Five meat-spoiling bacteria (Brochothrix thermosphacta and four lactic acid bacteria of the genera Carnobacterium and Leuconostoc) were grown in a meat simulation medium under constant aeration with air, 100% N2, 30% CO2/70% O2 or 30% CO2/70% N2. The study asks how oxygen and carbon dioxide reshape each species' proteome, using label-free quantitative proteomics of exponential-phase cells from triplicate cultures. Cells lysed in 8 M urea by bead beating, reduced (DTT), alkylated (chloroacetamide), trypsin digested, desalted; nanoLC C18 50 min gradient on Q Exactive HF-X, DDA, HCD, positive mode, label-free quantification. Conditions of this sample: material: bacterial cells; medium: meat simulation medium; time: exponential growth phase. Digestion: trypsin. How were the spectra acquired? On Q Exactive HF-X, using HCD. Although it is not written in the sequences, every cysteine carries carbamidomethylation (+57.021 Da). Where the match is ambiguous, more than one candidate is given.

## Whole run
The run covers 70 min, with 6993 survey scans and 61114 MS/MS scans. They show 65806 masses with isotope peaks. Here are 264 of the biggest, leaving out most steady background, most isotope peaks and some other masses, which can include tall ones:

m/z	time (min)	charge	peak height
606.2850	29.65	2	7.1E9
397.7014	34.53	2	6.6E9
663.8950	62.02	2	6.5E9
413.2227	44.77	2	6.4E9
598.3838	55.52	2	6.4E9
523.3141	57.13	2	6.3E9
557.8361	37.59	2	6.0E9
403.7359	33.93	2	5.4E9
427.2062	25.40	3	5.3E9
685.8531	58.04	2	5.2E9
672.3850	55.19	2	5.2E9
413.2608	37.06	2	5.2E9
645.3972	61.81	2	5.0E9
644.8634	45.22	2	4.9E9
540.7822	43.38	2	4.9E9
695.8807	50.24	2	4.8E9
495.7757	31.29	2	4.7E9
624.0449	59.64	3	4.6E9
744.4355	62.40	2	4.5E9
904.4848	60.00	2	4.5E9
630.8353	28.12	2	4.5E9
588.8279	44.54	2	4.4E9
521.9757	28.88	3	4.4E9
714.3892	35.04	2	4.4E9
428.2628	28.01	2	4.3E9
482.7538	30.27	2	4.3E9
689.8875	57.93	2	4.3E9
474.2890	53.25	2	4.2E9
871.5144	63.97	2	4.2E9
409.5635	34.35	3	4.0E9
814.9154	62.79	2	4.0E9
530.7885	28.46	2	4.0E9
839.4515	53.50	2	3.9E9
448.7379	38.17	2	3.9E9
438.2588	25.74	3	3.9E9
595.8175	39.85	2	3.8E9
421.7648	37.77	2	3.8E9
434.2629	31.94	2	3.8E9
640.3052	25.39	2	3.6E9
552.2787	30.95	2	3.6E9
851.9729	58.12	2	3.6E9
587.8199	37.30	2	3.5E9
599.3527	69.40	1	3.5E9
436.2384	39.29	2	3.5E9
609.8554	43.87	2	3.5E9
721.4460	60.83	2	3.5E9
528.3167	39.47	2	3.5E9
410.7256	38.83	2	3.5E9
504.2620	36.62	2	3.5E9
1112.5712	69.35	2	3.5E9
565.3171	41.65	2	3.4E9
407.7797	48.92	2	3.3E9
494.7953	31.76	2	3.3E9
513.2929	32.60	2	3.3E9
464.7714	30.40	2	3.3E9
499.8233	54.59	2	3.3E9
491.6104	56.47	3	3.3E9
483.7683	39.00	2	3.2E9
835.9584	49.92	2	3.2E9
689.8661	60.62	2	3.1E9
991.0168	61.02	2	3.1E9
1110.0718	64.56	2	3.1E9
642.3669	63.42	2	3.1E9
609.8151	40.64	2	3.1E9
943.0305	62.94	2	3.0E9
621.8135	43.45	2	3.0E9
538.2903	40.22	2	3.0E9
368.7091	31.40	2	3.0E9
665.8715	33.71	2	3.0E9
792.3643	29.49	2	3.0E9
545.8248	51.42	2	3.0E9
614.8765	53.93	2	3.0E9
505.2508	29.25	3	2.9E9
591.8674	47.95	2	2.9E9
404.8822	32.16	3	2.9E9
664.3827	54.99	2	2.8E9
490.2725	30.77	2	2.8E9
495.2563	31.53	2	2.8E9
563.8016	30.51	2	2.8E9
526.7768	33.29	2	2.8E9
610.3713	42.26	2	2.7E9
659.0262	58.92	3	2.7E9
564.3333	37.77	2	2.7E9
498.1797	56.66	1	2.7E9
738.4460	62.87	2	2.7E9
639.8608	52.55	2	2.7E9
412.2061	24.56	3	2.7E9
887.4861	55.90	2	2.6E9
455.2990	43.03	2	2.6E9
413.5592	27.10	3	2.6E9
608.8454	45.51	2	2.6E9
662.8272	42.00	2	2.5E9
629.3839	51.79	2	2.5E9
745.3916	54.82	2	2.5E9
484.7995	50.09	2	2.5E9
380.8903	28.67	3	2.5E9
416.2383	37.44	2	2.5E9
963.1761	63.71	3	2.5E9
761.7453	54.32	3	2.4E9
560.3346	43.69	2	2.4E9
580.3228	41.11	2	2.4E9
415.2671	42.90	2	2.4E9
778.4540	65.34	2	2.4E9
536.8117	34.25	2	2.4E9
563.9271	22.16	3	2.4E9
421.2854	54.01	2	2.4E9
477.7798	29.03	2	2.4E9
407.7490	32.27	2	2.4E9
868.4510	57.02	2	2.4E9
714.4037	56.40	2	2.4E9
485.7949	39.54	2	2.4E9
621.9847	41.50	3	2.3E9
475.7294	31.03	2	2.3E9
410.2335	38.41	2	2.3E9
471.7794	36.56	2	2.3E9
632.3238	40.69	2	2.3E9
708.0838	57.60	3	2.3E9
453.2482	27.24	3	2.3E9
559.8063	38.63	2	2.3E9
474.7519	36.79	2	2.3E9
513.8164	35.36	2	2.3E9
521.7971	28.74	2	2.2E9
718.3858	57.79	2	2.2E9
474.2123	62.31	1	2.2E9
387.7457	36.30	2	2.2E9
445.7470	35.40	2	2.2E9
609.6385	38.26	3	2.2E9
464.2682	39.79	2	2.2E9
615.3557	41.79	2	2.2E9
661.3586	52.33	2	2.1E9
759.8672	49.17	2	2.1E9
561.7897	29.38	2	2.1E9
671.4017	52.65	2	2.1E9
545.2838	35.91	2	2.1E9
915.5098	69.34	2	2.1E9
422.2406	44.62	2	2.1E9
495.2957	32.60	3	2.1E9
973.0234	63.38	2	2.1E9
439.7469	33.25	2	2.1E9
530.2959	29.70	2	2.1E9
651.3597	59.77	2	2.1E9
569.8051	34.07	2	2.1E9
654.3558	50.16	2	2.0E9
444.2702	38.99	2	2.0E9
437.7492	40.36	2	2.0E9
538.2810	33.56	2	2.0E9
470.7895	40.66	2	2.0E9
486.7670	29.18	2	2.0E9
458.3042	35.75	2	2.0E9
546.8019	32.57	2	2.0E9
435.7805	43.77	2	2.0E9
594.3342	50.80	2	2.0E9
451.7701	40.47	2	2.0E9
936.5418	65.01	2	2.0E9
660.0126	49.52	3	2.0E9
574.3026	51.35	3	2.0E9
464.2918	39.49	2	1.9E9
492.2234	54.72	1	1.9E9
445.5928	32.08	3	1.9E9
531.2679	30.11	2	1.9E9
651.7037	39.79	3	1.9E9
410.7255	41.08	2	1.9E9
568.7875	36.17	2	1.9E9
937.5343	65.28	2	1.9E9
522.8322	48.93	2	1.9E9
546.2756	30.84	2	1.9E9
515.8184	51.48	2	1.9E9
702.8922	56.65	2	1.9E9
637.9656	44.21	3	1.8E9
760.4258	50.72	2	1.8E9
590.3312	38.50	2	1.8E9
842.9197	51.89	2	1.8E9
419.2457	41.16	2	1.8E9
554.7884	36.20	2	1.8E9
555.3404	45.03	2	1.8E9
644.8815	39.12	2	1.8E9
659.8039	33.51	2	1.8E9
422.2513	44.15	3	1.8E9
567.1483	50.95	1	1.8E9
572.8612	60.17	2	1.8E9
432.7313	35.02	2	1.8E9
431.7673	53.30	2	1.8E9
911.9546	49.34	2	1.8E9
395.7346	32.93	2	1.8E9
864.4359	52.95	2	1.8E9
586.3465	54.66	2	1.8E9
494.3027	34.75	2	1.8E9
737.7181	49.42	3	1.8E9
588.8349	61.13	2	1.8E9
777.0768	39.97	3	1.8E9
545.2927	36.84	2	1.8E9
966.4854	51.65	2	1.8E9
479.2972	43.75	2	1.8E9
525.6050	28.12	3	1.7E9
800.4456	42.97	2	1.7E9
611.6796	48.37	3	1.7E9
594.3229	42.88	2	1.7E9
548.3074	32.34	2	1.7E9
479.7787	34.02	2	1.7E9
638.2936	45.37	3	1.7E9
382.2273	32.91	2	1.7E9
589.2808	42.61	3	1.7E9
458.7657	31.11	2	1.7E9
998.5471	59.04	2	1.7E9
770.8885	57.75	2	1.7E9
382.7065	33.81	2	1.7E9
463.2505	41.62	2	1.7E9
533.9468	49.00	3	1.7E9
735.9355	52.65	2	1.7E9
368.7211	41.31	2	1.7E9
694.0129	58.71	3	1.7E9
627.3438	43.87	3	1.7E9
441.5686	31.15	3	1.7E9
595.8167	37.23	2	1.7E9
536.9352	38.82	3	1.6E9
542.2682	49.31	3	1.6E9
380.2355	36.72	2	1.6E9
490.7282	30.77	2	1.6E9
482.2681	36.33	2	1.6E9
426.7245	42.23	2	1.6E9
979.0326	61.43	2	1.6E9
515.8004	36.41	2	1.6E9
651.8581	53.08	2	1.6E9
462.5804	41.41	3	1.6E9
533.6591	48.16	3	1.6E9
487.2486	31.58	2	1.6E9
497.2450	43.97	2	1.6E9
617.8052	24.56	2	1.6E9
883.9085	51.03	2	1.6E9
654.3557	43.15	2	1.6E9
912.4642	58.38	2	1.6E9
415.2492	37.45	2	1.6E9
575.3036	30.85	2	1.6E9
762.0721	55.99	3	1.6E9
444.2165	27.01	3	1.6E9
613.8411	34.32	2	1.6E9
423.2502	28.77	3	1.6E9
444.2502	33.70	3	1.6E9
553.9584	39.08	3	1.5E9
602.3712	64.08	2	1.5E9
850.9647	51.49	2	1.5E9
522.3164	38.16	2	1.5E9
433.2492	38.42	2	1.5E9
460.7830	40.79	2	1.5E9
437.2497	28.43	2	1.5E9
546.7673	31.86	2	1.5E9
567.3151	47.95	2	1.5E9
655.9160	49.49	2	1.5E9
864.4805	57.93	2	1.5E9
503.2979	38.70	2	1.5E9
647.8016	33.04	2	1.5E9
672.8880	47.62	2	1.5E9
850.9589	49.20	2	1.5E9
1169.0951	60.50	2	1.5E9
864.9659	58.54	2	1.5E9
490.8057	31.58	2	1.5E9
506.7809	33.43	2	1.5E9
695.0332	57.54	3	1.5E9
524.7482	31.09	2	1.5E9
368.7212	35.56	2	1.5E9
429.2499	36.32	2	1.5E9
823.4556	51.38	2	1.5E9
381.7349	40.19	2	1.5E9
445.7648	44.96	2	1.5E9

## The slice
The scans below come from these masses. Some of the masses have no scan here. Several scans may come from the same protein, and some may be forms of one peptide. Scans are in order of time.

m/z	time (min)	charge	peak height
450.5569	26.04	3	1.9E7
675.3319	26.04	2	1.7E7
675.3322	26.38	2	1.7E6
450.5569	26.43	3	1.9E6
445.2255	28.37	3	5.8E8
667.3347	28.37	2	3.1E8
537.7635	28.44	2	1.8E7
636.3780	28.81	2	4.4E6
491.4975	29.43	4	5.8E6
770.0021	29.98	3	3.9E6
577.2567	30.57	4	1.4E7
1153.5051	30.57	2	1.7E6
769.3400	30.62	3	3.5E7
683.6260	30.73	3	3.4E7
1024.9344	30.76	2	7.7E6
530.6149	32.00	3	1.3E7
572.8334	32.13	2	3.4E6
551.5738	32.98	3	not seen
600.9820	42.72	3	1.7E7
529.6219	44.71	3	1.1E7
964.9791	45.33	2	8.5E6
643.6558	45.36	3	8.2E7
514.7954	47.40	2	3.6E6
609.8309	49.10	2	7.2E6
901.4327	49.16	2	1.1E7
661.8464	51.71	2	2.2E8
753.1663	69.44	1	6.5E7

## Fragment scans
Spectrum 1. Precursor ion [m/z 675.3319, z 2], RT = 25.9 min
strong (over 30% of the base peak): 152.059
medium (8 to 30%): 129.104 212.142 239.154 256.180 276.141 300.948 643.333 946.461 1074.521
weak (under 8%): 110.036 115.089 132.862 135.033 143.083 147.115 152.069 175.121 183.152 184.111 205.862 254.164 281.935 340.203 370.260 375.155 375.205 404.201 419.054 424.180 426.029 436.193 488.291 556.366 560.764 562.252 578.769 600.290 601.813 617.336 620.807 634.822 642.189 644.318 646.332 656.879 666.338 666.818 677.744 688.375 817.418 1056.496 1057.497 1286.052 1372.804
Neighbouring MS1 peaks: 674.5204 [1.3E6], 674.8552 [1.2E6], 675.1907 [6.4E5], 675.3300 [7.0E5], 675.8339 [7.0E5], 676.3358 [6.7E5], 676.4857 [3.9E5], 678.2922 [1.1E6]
Sequence: M(ox)KQEEAELAER (secure, 99%)
Protein: ATP-dependent zinc metalloprotease FtsH (ftsH, A0A4R9CGJ7)
Identified fragments:
175.12  y1
375.21  y3
488.29  y4
617.34  y5
688.38  y6
817.42  y7
946.46  y8
1074.52  y9
601.81  y10++
276.14  b2
404.20  b3
1057.50  y9-NH3
212.14  b2-CH4SO
340.20  b3-CH4SO
643.33  precursor-CH4SO++
666.82  precursor-NH3++

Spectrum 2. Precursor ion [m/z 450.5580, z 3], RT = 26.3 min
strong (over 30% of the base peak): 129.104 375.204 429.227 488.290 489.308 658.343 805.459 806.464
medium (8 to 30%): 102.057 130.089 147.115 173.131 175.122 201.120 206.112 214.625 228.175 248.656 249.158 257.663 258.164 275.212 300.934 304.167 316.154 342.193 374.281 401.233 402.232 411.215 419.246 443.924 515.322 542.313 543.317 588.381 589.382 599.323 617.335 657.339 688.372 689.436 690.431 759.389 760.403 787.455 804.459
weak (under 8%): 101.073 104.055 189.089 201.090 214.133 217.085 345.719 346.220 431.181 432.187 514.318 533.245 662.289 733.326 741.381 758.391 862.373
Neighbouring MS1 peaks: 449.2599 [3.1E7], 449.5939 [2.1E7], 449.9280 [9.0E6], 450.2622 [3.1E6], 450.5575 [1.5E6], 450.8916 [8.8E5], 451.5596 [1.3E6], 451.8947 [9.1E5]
Same neutral mass as scan 1, at another charge and at about the same time. The peaks in common include that scan's y1, y3, y4, y5 and y6.
Sequence: M(ox)KQEEAELAER (secure, 99%)
Protein: ATP-dependent zinc metalloprotease FtsH (ftsH, A0A4R9CGJ7)
Identified fragments:
175.12  y1
304.17  y2
375.20  y3
488.29  y4
617.34  y5
688.37  y6
533.25  b4
662.29  b5
733.33  b6
862.37  b7
599.32  y5-H2O
101.07  Q immonium
102.06  E immonium
104.06  M immonium
Another precursor seems to contribute: RGQSIDTVDVKK, charge 3, m/z 449.26; its peaks: y1 147.12, b2 214.13, y2 275.21, b3 342.19, y3 374.28, b4 429.23, y4 489.31, b5 542.31, y5 588.38, b6 657.34, b7 758.39, y7 804.46

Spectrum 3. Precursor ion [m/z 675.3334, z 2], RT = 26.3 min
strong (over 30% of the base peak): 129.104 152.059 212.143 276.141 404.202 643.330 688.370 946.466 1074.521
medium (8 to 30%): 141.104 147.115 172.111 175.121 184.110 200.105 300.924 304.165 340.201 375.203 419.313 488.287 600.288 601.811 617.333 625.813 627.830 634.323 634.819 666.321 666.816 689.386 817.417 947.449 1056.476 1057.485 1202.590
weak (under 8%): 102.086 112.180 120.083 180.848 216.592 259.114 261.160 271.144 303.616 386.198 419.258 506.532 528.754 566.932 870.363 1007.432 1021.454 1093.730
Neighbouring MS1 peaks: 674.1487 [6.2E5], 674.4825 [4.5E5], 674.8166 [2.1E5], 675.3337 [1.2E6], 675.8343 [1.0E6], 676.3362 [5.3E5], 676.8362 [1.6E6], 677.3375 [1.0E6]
Same neutral mass as scan 2, at another charge and at about the same time. Recurring here: that scan's y1, y2, y3, y4, y5 and y6.
Sequence: M(ox)KQEEAELAER (secure, 99%)
Protein: ATP-dependent zinc metalloprotease FtsH (ftsH, A0A4R9CGJ7)
Identified fragments:
175.12  y1
304.17  y2
375.20  y3
488.29  y4
617.33  y5
688.37  y6
817.42  y7
946.47  y8
1074.52  y9
601.81  y10++
276.14  b2
404.20  b3
1057.49  y9-NH3
528.75  y9-H2O++
212.14  b2-CH4SO
259.11  b2-NH3
340.20  b3-CH4SO
643.33  precursor-CH4SO++
666.32  precursor-H2O++
666.82  precursor-NH3++

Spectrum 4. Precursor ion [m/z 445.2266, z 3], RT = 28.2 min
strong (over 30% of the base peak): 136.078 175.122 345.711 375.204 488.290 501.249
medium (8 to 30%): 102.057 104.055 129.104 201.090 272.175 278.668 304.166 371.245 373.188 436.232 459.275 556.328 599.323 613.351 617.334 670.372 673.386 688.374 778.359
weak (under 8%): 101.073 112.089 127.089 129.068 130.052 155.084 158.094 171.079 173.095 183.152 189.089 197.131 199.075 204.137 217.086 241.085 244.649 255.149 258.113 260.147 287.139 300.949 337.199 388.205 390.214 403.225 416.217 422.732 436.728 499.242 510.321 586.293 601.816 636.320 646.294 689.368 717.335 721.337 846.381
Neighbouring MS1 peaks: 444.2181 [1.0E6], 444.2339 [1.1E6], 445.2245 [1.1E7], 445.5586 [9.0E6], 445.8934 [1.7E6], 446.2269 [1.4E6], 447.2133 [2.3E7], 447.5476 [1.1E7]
Compared with scan 1, the neutral mass is about 15.99 Da lighter. Recurring here: scan 1's y1, y3, y4, y5, y6 and y10++. Moved by the same mass: scan 1's b2 to 260.15, b3 to 388.21.
Sequence: MKQEEAELAER (secure, 99%)
Protein: ATP-dependent zinc metalloprotease FtsH (ftsH, A0A4R9CGJ7)
Identified fragments:
175.12  y1
304.17  y2
375.20  y3
488.29  y4
244.65  y4++
617.33  y5
688.37  y6
601.82  y10++
260.15  b2
388.21  b3
646.29  b5
717.34  b6
846.38  b7
158.09  y1-NH3
287.14  y2-NH3
599.32  y5-H2O
499.24  b4-H2O
101.07  Q immonium
102.06  E immonium
104.06  M immonium
112.09  R-NH3 immonium

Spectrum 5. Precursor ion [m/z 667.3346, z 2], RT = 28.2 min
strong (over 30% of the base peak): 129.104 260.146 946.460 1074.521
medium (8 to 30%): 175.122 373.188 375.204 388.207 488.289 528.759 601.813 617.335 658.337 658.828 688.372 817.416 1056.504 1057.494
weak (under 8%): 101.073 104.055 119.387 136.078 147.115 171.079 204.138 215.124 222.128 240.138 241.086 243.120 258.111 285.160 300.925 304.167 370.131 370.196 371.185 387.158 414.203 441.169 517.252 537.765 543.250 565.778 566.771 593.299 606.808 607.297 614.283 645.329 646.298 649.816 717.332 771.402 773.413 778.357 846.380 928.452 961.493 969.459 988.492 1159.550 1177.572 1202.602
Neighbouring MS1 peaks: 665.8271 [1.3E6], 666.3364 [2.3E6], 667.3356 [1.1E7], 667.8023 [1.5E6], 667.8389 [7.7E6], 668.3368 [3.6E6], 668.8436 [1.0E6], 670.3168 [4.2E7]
Same neutral mass as scan 4, at another charge and at about the same time. Recurring here: scan 4's b7, y1, y2, y3, y4, y5, y6 and y10++.
Sequence: MKQEEAELAER (secure, 99%)
Protein: ATP-dependent zinc metalloprotease FtsH (ftsH, A0A4R9CGJ7)
Identified fragments:
175.12  y1
304.17  y2
375.20  y3
488.29  y4
617.34  y5
688.37  y6
817.42  y7
946.46  y8
1074.52  y9
537.77  y9++
601.81  y10++
260.15  b2
388.21  b3
517.25  b4
646.30  b5
717.33  b6
846.38  b7
1159.55  b10
928.45  y8-H2O
1056.50  y9-H2O
1057.49  y9-NH3
528.76  y9-H2O++
593.30  y10-NH3++
243.12  b2-NH3
370.20  b3-H2O
371.19  b3-NH3
258.11  int QE
387.16  int QEE
101.07  Q immonium
104.06  M immonium
Another precursor seems to contribute: RTDQYGGPIGNR, charge 2, m/z 667.34; its peaks: b3 373.19, b7 778.36, y9 961.49, b9 988.49, y11 1177.57

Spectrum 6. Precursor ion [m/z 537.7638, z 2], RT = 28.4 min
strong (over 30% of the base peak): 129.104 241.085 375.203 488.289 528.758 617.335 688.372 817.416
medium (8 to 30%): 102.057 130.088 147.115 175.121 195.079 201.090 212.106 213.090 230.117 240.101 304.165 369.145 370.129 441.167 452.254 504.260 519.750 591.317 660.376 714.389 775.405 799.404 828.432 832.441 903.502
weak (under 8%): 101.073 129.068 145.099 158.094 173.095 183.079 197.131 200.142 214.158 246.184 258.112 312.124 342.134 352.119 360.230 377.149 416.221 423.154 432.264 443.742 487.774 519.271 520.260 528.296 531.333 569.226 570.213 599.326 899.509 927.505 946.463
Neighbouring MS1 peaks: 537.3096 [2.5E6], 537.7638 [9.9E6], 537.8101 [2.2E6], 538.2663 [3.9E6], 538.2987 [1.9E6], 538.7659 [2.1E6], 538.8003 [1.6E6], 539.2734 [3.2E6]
Relative to scan 5, this peptide measures about 259.14 Da lighter. The peaks in common include scan 5's y1, y2, y3, y4, y5, y6, y7 and y8. Moved by the same mass: that scan's b4 to 258.11 (b2 here).
Sequence: QEEAELAER (secure, 99%)
Protein: ATP-dependent zinc metalloprotease FtsH (ftsH, A0A4R9CGJ7)
Identified fragments:
175.12  y1
304.17  y2
375.20  y3
488.29  y4
617.34  y5
688.37  y6
817.42  y7
946.46  y8
258.11  b2
158.09  y1-NH3
599.33  y5-H2O
799.40  y7-H2O
240.10  b2-H2O
241.09  b2-NH3
369.15  b3-H2O
370.13  b3-NH3
441.17  b4-NH3
569.23  b5-H2O
570.21  b5-NH3
101.07  a1
230.12  a2
528.76  precursor-H2O++
173.10  int EA-CO
183.08  int EA-H2O
201.09  int EA
102.06  E immonium

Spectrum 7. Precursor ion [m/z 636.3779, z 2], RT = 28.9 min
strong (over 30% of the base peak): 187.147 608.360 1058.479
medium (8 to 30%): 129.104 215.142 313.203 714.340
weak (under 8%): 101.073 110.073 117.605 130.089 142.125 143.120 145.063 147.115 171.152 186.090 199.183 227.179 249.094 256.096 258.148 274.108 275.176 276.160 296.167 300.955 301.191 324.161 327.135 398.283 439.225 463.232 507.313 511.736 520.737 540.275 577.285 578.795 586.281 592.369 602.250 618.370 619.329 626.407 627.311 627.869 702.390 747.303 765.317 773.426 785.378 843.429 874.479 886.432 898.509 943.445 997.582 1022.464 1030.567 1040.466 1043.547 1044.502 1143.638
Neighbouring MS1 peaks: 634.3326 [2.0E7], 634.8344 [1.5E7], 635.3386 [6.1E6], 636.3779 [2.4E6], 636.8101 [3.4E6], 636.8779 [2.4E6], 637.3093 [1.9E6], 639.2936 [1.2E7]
Sequence: KIGVTAPSSGVQK (probable, 90%)
Protein: LD-carboxypeptidase (CKN69_09585, A0A7Z8CY06)
Identified fragments:
147.12  y1
275.18  y2
702.39  y7
773.43  y8
874.48  y9
1030.57  y11
398.28  b4
898.51  b10
997.58  b11
129.10  y1-H2O
130.09  y1-NH3
258.15  y2-NH3
627.87  precursor-NH3++
101.07  Q immonium

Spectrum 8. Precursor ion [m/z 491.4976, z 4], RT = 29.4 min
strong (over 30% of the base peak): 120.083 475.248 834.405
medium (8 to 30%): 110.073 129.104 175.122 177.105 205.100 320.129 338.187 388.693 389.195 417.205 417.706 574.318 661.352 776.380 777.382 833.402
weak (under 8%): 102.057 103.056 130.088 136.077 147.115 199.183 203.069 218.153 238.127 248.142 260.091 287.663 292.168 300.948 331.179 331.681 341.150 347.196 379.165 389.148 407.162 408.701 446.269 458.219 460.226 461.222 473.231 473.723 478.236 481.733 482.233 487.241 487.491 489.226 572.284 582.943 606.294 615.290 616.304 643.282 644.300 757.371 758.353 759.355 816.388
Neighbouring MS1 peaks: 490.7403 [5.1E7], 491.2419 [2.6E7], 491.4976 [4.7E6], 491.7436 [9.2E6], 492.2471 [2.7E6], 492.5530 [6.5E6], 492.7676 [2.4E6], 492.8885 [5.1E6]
Sequence: KQELHEEEVEEHVEAK (probable, 90%)
Protein: ATP-dependent zinc metalloprotease FtsH (ftsH, A0A4R9CGJ7)
Identified fragments:
147.12  y1
218.15  y2
347.20  y3
446.27  y4
292.17  y5++
238.13  y6+++
759.36  b12++
606.29  b15+++
129.10  y1-H2O
130.09  y1-NH3
120.08  b2-H2O++
487.24  precursor-NH3++++
102.06  E immonium
110.07  H immonium
487.49  precursor-NH3++++ isotope
Another precursor seems to contribute: FGDSVHYR, charge 2, m/z 490.74; its peaks: y1 175.12, b2 205.10, b3 320.13, y2 338.19, b4 407.16, y3 475.25, y4 574.32, y5 661.35, y6 776.38, y7 833.40

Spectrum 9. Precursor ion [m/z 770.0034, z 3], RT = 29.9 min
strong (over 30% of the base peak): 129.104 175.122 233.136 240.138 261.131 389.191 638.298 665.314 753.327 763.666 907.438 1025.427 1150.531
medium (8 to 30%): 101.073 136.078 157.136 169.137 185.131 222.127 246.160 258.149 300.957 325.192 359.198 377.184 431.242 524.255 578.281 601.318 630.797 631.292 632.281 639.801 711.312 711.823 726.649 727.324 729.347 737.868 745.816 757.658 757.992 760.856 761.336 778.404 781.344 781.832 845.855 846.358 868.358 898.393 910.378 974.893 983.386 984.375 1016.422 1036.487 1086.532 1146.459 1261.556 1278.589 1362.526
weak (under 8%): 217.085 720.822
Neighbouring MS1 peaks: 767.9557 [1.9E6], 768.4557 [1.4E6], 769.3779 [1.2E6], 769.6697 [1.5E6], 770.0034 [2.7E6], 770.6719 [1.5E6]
Sequence: EKTEEEAKSEYDDN(deam)NFSDR via the M+1 peak (favoured, 70%); alternatively something else (outside chance, 30%)
Protein: ATP-dependent zinc metalloprotease FtsH (ftsH, A0A4R9CGJ7), if the peptide is right
Identified fragments:
175.12  y1
377.18  y3
524.26  y4
638.30  y5
753.33  y6
868.36  y7
983.39  y8
1146.46  y9
1362.53  y11
745.82  y12++
845.86  y14++
910.38  y15++
974.89  y16++
1025.43  y17++
726.65  y18+++
258.15  b2
359.20  b3
1016.42  y17-H2O++
240.14  b2-H2O
711.31  b12-H2O++
763.67  precursor-H2O+++
136.08  Y immonium
846.36  y14++ isotope

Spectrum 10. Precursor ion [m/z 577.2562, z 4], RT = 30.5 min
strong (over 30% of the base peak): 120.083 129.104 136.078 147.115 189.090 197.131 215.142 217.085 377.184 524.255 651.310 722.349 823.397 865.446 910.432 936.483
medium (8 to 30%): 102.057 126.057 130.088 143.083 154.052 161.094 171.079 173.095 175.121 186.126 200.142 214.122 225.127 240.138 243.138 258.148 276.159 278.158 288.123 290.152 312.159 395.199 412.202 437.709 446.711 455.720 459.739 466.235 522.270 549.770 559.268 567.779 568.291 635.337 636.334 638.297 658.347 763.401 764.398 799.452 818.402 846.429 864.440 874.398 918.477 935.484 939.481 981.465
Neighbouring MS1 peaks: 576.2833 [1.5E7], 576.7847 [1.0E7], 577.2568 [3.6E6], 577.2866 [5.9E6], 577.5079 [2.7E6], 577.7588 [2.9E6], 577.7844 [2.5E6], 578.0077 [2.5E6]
Sequence: EKTEEEAKSEYDDNNFSDR (probable, 90%)
Protein: ATP-dependent zinc metalloprotease FtsH (ftsH, A0A4R9CGJ7)
Identified fragments:
175.12  y1
290.15  y2
377.18  y3
524.26  y4
638.30  y5
258.15  b2
240.14  b2-H2O
102.06  a1
120.08  F immonium
136.08  Y immonium
Another precursor seems to contribute: ELSTAEM(ox)VEK, charge 2, m/z 576.78; its peaks: y1 147.12, b2 243.14, y2 276.16, y4 522.27, y5 651.31, y6 722.35, y7 823.40, y8 910.43

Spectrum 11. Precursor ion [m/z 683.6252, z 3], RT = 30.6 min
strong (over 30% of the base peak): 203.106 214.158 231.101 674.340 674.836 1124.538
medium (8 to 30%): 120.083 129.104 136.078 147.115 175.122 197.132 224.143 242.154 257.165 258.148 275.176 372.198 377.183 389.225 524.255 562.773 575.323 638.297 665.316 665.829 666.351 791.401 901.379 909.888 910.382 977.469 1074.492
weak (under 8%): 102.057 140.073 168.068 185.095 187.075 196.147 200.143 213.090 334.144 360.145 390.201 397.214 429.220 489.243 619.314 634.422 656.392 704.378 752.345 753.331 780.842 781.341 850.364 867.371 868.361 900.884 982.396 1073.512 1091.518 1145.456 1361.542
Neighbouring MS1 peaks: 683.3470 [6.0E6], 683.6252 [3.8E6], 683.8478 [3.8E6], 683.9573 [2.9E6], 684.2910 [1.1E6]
Compared with scan 10, this peptide measures about 257.14 Da lighter. Recurring here: that scan's y1, y3, y4 and y5.
Sequence: TEEEAKSEYDDNNFSDR (secure, 99%)
Protein: ATP-dependent zinc metalloprotease FtsH (ftsH, A0A4R9CGJ7)
Identified fragments:
175.12  y1
377.18  y3
524.26  y4
638.30  y5
752.35  y6
867.37  y7
982.40  y8
1145.46  y9
1361.54  y11
780.84  y13++
909.89  y15++
231.10  b2
360.15  b3
900.88  y15-H2O++
901.38  y15-NH3++
213.09  b2-H2O
203.11  a2
102.06  E immonium
120.08  F immonium
136.08  Y immonium
781.34  y13++ isotope
910.38  y15++ isotope
Another precursor seems to contribute: QLFGESEGKDQK, charge 2, m/z 683.35; its peaks: y1 147.12, b2 242.15, y2 275.18, b3 389.23, y3 390.20, y5 575.32, y7 791.40, y9 977.47, b10 1091.52, y10 1124.54

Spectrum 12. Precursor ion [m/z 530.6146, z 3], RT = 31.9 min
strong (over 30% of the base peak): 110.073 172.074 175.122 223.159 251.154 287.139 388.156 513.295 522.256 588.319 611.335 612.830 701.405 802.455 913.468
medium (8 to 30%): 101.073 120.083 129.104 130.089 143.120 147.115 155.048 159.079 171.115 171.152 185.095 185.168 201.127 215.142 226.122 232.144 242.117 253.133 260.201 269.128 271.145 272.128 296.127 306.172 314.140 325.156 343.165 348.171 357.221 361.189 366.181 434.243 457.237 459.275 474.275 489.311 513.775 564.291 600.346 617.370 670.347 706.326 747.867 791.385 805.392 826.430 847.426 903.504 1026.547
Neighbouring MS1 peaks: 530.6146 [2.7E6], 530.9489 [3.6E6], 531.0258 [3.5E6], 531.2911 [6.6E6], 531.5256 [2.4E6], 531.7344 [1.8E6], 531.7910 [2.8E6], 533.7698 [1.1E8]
Sequence: HIDPSITSQHLEGR (secure, 99%)
Protein: a variant or close relative of LD-carboxypeptidase (CKN69_09585, A0A7Z8CY06)
Identified fragments:
175.12  y1
232.14  y2
361.19  y3
474.28  y4
611.34  y5
306.17  y5++
826.43  y7
612.83  y11++
670.35  y12++
251.15  b2
366.18  b3
348.17  b3-H2O
223.16  a2
101.07  Q immonium
110.07  H immonium
Another precursor seems to contribute: GTTTIENVAR, charge 2, m/z 531.29; its peaks: b2 159.08, y4 459.28, y5 588.32, y6 701.41, y7 802.46, y8 903.50

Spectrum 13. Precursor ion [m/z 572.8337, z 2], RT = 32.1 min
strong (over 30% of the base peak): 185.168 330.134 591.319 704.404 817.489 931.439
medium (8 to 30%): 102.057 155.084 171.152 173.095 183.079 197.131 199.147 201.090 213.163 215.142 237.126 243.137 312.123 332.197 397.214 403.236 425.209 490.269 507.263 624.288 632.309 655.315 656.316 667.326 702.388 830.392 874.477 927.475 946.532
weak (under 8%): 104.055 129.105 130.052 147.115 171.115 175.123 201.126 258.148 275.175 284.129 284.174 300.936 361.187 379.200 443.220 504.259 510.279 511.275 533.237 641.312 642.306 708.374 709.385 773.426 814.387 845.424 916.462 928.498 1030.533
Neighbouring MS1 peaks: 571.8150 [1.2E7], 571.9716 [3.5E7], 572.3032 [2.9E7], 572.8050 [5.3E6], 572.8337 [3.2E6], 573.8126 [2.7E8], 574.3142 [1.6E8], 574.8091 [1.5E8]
Sequence: IGVTAPSSGVQK via the M+1 peak (probable, 90%)
Protein: LD-carboxypeptidase (CKN69_09585, A0A7Z8CY06)
Identified fragments:
147.12  y1
275.18  y2
702.39  y7
773.43  y8
874.48  y9
171.12  b2
129.11  y1-H2O
258.15  y2-NH3

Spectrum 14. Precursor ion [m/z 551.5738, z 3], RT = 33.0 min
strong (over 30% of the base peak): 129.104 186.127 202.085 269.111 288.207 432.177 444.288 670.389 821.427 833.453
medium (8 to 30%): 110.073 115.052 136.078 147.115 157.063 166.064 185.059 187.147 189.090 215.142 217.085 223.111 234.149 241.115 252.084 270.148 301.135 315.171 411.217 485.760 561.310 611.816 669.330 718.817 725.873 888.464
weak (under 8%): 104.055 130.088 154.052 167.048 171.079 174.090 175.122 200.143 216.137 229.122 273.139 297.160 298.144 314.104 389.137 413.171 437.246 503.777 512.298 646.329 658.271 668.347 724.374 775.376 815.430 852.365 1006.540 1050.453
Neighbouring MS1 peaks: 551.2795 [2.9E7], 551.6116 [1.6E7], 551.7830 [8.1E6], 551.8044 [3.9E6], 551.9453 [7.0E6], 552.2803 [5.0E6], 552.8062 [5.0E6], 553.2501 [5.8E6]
Sequence: SEYDDNNFSDRYK (probable, 85%); alternatively something else (outside chance, 15%)
Protein: ATP-dependent zinc metalloprotease FtsH (ftsH, A0A4R9CGJ7)
Identified fragments:
147.12  y1
668.35  y5
718.82  y11++
217.09  b2
130.09  y1-NH3
189.09  a2
136.08  Y immonium

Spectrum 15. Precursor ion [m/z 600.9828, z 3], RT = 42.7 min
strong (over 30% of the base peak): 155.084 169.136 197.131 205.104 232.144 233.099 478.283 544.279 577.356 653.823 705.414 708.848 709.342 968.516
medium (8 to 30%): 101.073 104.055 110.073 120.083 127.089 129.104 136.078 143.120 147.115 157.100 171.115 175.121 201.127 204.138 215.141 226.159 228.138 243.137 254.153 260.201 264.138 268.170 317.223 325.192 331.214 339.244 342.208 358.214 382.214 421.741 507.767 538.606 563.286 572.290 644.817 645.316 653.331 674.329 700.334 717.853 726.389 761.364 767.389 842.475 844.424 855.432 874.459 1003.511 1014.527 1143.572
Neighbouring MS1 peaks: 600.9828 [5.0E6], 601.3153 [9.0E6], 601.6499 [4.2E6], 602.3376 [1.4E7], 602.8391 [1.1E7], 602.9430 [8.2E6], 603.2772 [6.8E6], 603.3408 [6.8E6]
Sequence: LGPVQYEGN(deam)HQVFVGR (favoured, 80%); alternatively something else (outside chance, 20%)
Protein: ATP-dependent zinc metalloprotease FtsH (ftsH, A0A4R9CGJ7), if the peptide is right
Identified fragments:
175.12  y1
232.14  y2
331.21  y3
478.28  y4
577.36  y5
705.41  y6
842.48  y7
421.74  y7++
1014.53  y9
507.77  y9++
1143.57  y10
572.29  y10++
653.82  y11++
717.85  y12++
767.39  y13++
544.28  y14+++
171.12  b2
268.17  b3
563.29  y10-H2O++
644.82  y11-H2O++
708.85  y12-H2O++
709.34  y12-NH3++
653.33  b12-H2O++
143.12  a2
127.09  int GP-CO
129.10  int VG-CO
155.08  int GP
157.10  int VG
169.14  int PV-CO
197.13  int PV
228.14  int VQ
254.15  int GPV
325.19  int PVQ
382.21  int GPVQ
674.33  int PVQYEG
101.07  Q immonium
110.07  H immonium
120.08  F immonium
136.08  Y immonium
645.32  y11-H2O++ isotope

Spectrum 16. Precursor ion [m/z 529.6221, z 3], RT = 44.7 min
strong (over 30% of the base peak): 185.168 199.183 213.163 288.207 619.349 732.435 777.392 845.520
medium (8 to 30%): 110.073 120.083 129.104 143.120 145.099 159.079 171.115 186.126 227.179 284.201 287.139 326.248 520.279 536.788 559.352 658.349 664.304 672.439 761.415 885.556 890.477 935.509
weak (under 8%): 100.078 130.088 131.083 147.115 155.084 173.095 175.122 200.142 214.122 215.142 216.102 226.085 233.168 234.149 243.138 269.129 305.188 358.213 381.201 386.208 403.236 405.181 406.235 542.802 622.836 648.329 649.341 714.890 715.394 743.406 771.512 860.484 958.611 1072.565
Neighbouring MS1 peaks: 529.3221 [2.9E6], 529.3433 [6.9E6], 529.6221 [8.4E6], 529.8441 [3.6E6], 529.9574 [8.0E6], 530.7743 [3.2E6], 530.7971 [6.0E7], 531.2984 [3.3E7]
Sequence: TGIATAHGTNFIDLR (secure, 99%)
Protein: LD-carboxypeptidase (CKN69_09585, A0A7Z8CY06)
Identified fragments:
175.12  y1
288.21  y2
403.24  y3
935.51  y8
1072.57  y9
536.79  y9++
622.84  y11++
658.35  y12++
714.89  y13++
743.41  y14++
159.08  b2
386.21  y3-NH3
649.34  y12-H2O++
131.08  a2
110.07  H immonium
120.08  F immonium
715.39  y13++ isotope
Another precursor seems to contribute: ATNVIVEIAK, charge 2, m/z 529.32; its peaks: y1 147.12, b2 173.10, b3 287.14, y5 559.35, y6 672.44, y7 771.51, y8 885.56

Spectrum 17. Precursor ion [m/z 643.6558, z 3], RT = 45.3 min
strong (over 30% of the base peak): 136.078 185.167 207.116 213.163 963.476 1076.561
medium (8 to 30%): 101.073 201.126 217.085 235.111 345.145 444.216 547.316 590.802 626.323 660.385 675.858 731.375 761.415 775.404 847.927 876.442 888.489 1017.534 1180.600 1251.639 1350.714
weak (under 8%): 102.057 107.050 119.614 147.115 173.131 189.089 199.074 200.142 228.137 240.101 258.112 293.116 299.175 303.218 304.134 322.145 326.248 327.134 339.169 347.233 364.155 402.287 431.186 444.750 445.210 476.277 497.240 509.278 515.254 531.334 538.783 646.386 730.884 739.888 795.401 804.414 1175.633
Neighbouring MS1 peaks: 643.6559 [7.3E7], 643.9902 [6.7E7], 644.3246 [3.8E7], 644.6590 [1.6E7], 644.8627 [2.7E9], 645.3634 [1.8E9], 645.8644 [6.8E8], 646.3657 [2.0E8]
Sequence: AYSEQVAYEIDEEVRK (secure, 99%)
Protein: ATP-dependent zinc metalloprotease FtsH (ftsH, A0A4R9CGJ7)
Identified fragments:
147.12  y1
303.22  y2
402.29  y3
531.33  y4
775.40  y6
888.49  y7
444.75  y7++
1017.53  y8
1180.60  y9
590.80  y9++
1251.64  y10
626.32  y10++
1350.71  y11
675.86  y11++
739.89  y12++
804.41  y13++
847.93  y14++
235.11  b2
322.15  b3
730.88  y12-H2O++
731.38  y12-NH3++
795.40  y13-H2O++
304.13  b3-H2O
207.12  a2
189.09  int SE-CO
199.07  int SE-H2O
200.14  int QV-CO
217.09  int SE
228.14  int QV
240.10  int EQ-H2O
258.11  int EQ
293.12  int YE
299.18  int QVA
327.13  int SEQ-H2O
345.15  int SEQ
364.16  int AYE
444.22  int SEQV
101.07  Q immonium
102.06  E immonium
136.08  Y immonium

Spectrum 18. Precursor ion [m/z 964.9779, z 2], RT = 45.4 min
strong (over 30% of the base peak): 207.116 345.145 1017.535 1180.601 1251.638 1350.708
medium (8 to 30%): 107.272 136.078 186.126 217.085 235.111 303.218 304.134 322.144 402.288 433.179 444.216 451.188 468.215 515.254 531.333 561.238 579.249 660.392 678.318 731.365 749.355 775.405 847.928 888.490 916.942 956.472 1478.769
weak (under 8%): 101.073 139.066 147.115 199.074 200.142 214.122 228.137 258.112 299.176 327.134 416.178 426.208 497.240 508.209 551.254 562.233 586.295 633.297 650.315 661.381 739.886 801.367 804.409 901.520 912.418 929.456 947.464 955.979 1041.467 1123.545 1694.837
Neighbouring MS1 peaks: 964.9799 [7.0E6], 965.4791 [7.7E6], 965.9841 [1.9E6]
Same neutral mass as scan 17, in a different charge state and at about the same time. Shared peaks include that scan's y7, y8, y9, y10, y11, y12++, y13++ and y14++.
Sequence: AYSEQVAYEIDEEVRK (secure, 99%)
Protein: ATP-dependent zinc metalloprotease FtsH (ftsH, A0A4R9CGJ7)
Identified fragments:
147.12  y1
303.22  y2
402.29  y3
531.33  y4
775.41  y6
888.49  y7
1017.54  y8
1180.60  y9
1251.64  y10
1350.71  y11
1478.77  y12
739.89  y12++
804.41  y13++
1694.84  y14
847.93  y14++
929.46  y15++
235.11  b2
322.14  b3
451.19  b4
579.25  b5
678.32  b6
749.36  b7
912.42  b8
1041.47  b9
304.13  b3-H2O
433.18  b4-H2O
561.24  b5-H2O
207.12  a2
551.25  a5
955.98  precursor-H2O++
956.47  precursor-NH3++
199.07  int SE-H2O
200.14  int QV-CO
217.09  int SE
228.14  int QV
258.11  int EQ
299.18  int QVA
327.13  int SEQ-H2O
345.15  int SEQ
444.22  int SEQV
508.21  int YSEQ
101.07  Q immonium
136.08  Y immonium

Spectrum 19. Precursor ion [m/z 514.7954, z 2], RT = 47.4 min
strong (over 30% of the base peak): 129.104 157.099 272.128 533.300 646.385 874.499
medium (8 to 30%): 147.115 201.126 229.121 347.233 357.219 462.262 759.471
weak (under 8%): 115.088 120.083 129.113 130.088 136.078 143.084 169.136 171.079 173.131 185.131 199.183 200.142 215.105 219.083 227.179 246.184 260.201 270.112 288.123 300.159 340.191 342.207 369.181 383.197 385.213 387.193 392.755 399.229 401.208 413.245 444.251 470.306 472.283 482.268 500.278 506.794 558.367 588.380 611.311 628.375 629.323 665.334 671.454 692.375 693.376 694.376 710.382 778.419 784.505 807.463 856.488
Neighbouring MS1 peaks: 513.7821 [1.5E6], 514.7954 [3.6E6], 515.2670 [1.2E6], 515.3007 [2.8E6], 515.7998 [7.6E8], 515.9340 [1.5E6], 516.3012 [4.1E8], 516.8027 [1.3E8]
Sequence: NNELNALLK (probable, 90%)
Protein: LD-carboxypeptidase (CKN69_09585, A0A7Z8CY06)
Identified fragments:
147.12  y1
260.20  y2
558.37  y5
671.45  y6
130.09  y1-NH3

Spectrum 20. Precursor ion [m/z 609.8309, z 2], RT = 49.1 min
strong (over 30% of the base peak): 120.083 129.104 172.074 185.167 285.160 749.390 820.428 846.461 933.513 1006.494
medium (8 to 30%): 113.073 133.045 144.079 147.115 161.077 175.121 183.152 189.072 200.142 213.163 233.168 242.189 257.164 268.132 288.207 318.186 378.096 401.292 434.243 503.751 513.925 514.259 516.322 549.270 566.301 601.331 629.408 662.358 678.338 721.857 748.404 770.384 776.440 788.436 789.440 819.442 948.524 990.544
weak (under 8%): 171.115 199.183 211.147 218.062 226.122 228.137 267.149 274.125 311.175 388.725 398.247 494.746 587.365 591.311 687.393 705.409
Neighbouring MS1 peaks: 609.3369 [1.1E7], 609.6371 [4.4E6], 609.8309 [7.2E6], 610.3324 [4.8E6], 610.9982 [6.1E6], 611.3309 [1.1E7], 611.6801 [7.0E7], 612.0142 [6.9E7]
Sequence: VLCGCIDIIR (secure, 99%)
Protein: LD-carboxypeptidase (CKN69_09585, A0A7Z8CY06)
Identified fragments:
175.12  y1
288.21  y2
401.29  y3
516.32  y4
629.41  y5
789.44  y6
846.46  y7
1006.49  y8
503.75  y8++
213.16  b2
494.75  y8-H2O++
185.17  a2
378.10  int CGC
133.05  C(cam) immonium

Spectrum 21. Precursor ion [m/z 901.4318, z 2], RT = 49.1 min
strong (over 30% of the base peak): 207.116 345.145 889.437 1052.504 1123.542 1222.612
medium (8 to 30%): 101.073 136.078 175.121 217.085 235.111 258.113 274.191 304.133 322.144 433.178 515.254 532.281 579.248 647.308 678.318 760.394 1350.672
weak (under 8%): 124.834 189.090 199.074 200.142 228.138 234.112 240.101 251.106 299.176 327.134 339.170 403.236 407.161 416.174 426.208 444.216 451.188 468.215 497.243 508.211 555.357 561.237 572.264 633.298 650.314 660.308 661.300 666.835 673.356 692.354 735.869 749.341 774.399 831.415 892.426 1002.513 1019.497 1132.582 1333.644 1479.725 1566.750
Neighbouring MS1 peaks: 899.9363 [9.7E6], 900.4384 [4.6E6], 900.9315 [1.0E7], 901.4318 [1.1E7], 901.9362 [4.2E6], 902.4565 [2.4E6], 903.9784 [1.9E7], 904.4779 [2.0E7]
Sequence: AYSEQVAYEIDEEVR via the M+1 peak (secure, 99%)
Protein: ATP-dependent zinc metalloprotease FtsH (ftsH, A0A4R9CGJ7)
Identified fragments:
175.12  y1
274.19  y2
403.24  y3
532.28  y4
647.31  y5
760.39  y6
889.44  y7
1052.50  y8
1123.54  y9
1222.61  y10
1350.67  y11
1479.73  y12
1566.75  y13
235.11  b2
322.14  b3
451.19  b4
579.25  b5
678.32  b6
515.25  y4-NH3
1333.64  y11-NH3
666.84  y11-H2O++
304.13  b3-H2O
433.18  b4-H2O
561.24  b5-H2O
660.31  b6-H2O
207.12  a2
189.09  int SE-CO
199.07  int SE-H2O
200.14  int QV-CO
217.09  int SE
228.14  int QV
240.10  int EQ-H2O
251.11  int YS
258.11  int EQ
299.18  int QVA
327.13  int SEQ-H2O
345.15  int SEQ
444.22  int SEQV
508.21  int YSEQ
101.07  Q immonium
136.08  Y immonium

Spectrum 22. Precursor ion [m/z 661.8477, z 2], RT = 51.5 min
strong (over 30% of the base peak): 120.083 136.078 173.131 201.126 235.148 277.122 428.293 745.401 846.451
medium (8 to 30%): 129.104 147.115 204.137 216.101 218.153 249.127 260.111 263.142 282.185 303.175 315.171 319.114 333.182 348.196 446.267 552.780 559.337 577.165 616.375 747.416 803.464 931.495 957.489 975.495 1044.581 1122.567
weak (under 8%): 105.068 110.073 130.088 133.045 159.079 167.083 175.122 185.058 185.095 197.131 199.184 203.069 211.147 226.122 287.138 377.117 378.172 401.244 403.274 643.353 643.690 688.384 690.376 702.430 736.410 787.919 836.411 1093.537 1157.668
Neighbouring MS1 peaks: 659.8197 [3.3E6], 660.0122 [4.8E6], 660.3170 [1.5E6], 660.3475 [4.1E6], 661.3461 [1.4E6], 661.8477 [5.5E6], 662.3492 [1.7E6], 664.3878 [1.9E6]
Sequence: SLFETGEMPLAK (secure, 99%)
Protein: ATP-dependent zinc metalloprotease FtsH (ftsH, A0A4R9CGJ7)
Identified fragments:
147.12  y1
218.15  y2
428.29  y4
559.34  y5
688.38  y6
745.40  y7
846.45  y8
975.50  y9
1122.57  y10
201.13  b2
348.20  b3
129.10  y1-H2O
130.09  y1-NH3
957.49  y9-H2O
552.78  y10-H2O++
173.13  a2
159.08  int TG
211.15  int PL
249.13  int FE-CO
277.12  int FE
282.19  int PLA
378.17  int FET
120.08  F immonium

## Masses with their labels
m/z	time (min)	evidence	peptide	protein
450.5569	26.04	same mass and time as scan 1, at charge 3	M(ox)KQEEAELAER	ftsH
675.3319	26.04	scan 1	M(ox)KQEEAELAER	ftsH
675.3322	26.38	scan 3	M(ox)KQEEAELAER	ftsH
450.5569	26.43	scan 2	M(ox)KQEEAELAER	ftsH
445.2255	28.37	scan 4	MKQEEAELAER	ftsH
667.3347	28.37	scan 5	MKQEEAELAER	ftsH
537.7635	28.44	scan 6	QEEAELAER	ftsH
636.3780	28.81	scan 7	KIGVTAPSSGVQK	LD-carboxypeptidase (A0A7Z8CY06)
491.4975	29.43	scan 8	KQELHEEEVEEHVEAK	ftsH
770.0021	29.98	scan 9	EKTEEEAKSEYDDN(deam)NFSDR via the M+1 peak (uncertain)	ftsH, if the peptide is right
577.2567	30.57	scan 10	EKTEEEAKSEYDDNNFSDR	ftsH
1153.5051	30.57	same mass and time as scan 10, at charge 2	EKTEEEAKSEYDDNNFSDR	ftsH
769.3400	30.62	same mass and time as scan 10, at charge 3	EKTEEEAKSEYDDNNFSDR	ftsH
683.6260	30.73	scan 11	TEEEAKSEYDDNNFSDR	ftsH
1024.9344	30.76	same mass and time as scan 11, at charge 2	TEEEAKSEYDDNNFSDR	ftsH
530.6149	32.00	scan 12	HIDPSITSQHLEGR	a variant or close relative of LD-carboxypeptidase (A0A7Z8CY06)
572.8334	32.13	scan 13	IGVTAPSSGVQK via the M+1 peak	LD-carboxypeptidase (A0A7Z8CY06)
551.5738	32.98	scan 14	SEYDDNNFSDRYK	ftsH
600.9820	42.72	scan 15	LGPVQYEGN(deam)HQVFVGR (uncertain)	ftsH, if the peptide is right
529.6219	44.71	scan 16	TGIATAHGTNFIDLR	LD-carboxypeptidase (A0A7Z8CY06)
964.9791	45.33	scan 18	AYSEQVAYEIDEEVRK	ftsH
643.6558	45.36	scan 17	AYSEQVAYEIDEEVRK	ftsH
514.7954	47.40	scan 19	NNELNALLK	LD-carboxypeptidase (A0A7Z8CY06)
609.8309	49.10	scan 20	VLCGCIDIIR	LD-carboxypeptidase (A0A7Z8CY06)
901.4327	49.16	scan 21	AYSEQVAYEIDEEVR via the M+1 peak	ftsH
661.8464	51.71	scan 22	SLFETGEMPLAK	ftsH
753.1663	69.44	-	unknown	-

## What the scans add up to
- Scans 1, 2, 3, 4, 5, 6, 8, 10, 11, 14, 17, 18, 21 and 22: 9 peptides of ATP-dependent zinc metalloprotease FtsH (ftsH, A0A4R9CGJ7). These scans cover residues 570-585, 625-636, 666-692 and 704-724 of its 724 residues. Scans 9 and 15 may belong here too.
- Scans 7, 12, 13, 16, 19 and 20: 6 peptides of LD-carboxypeptidase (CKN69_09585, A0A7Z8CY06) or of its close relatives.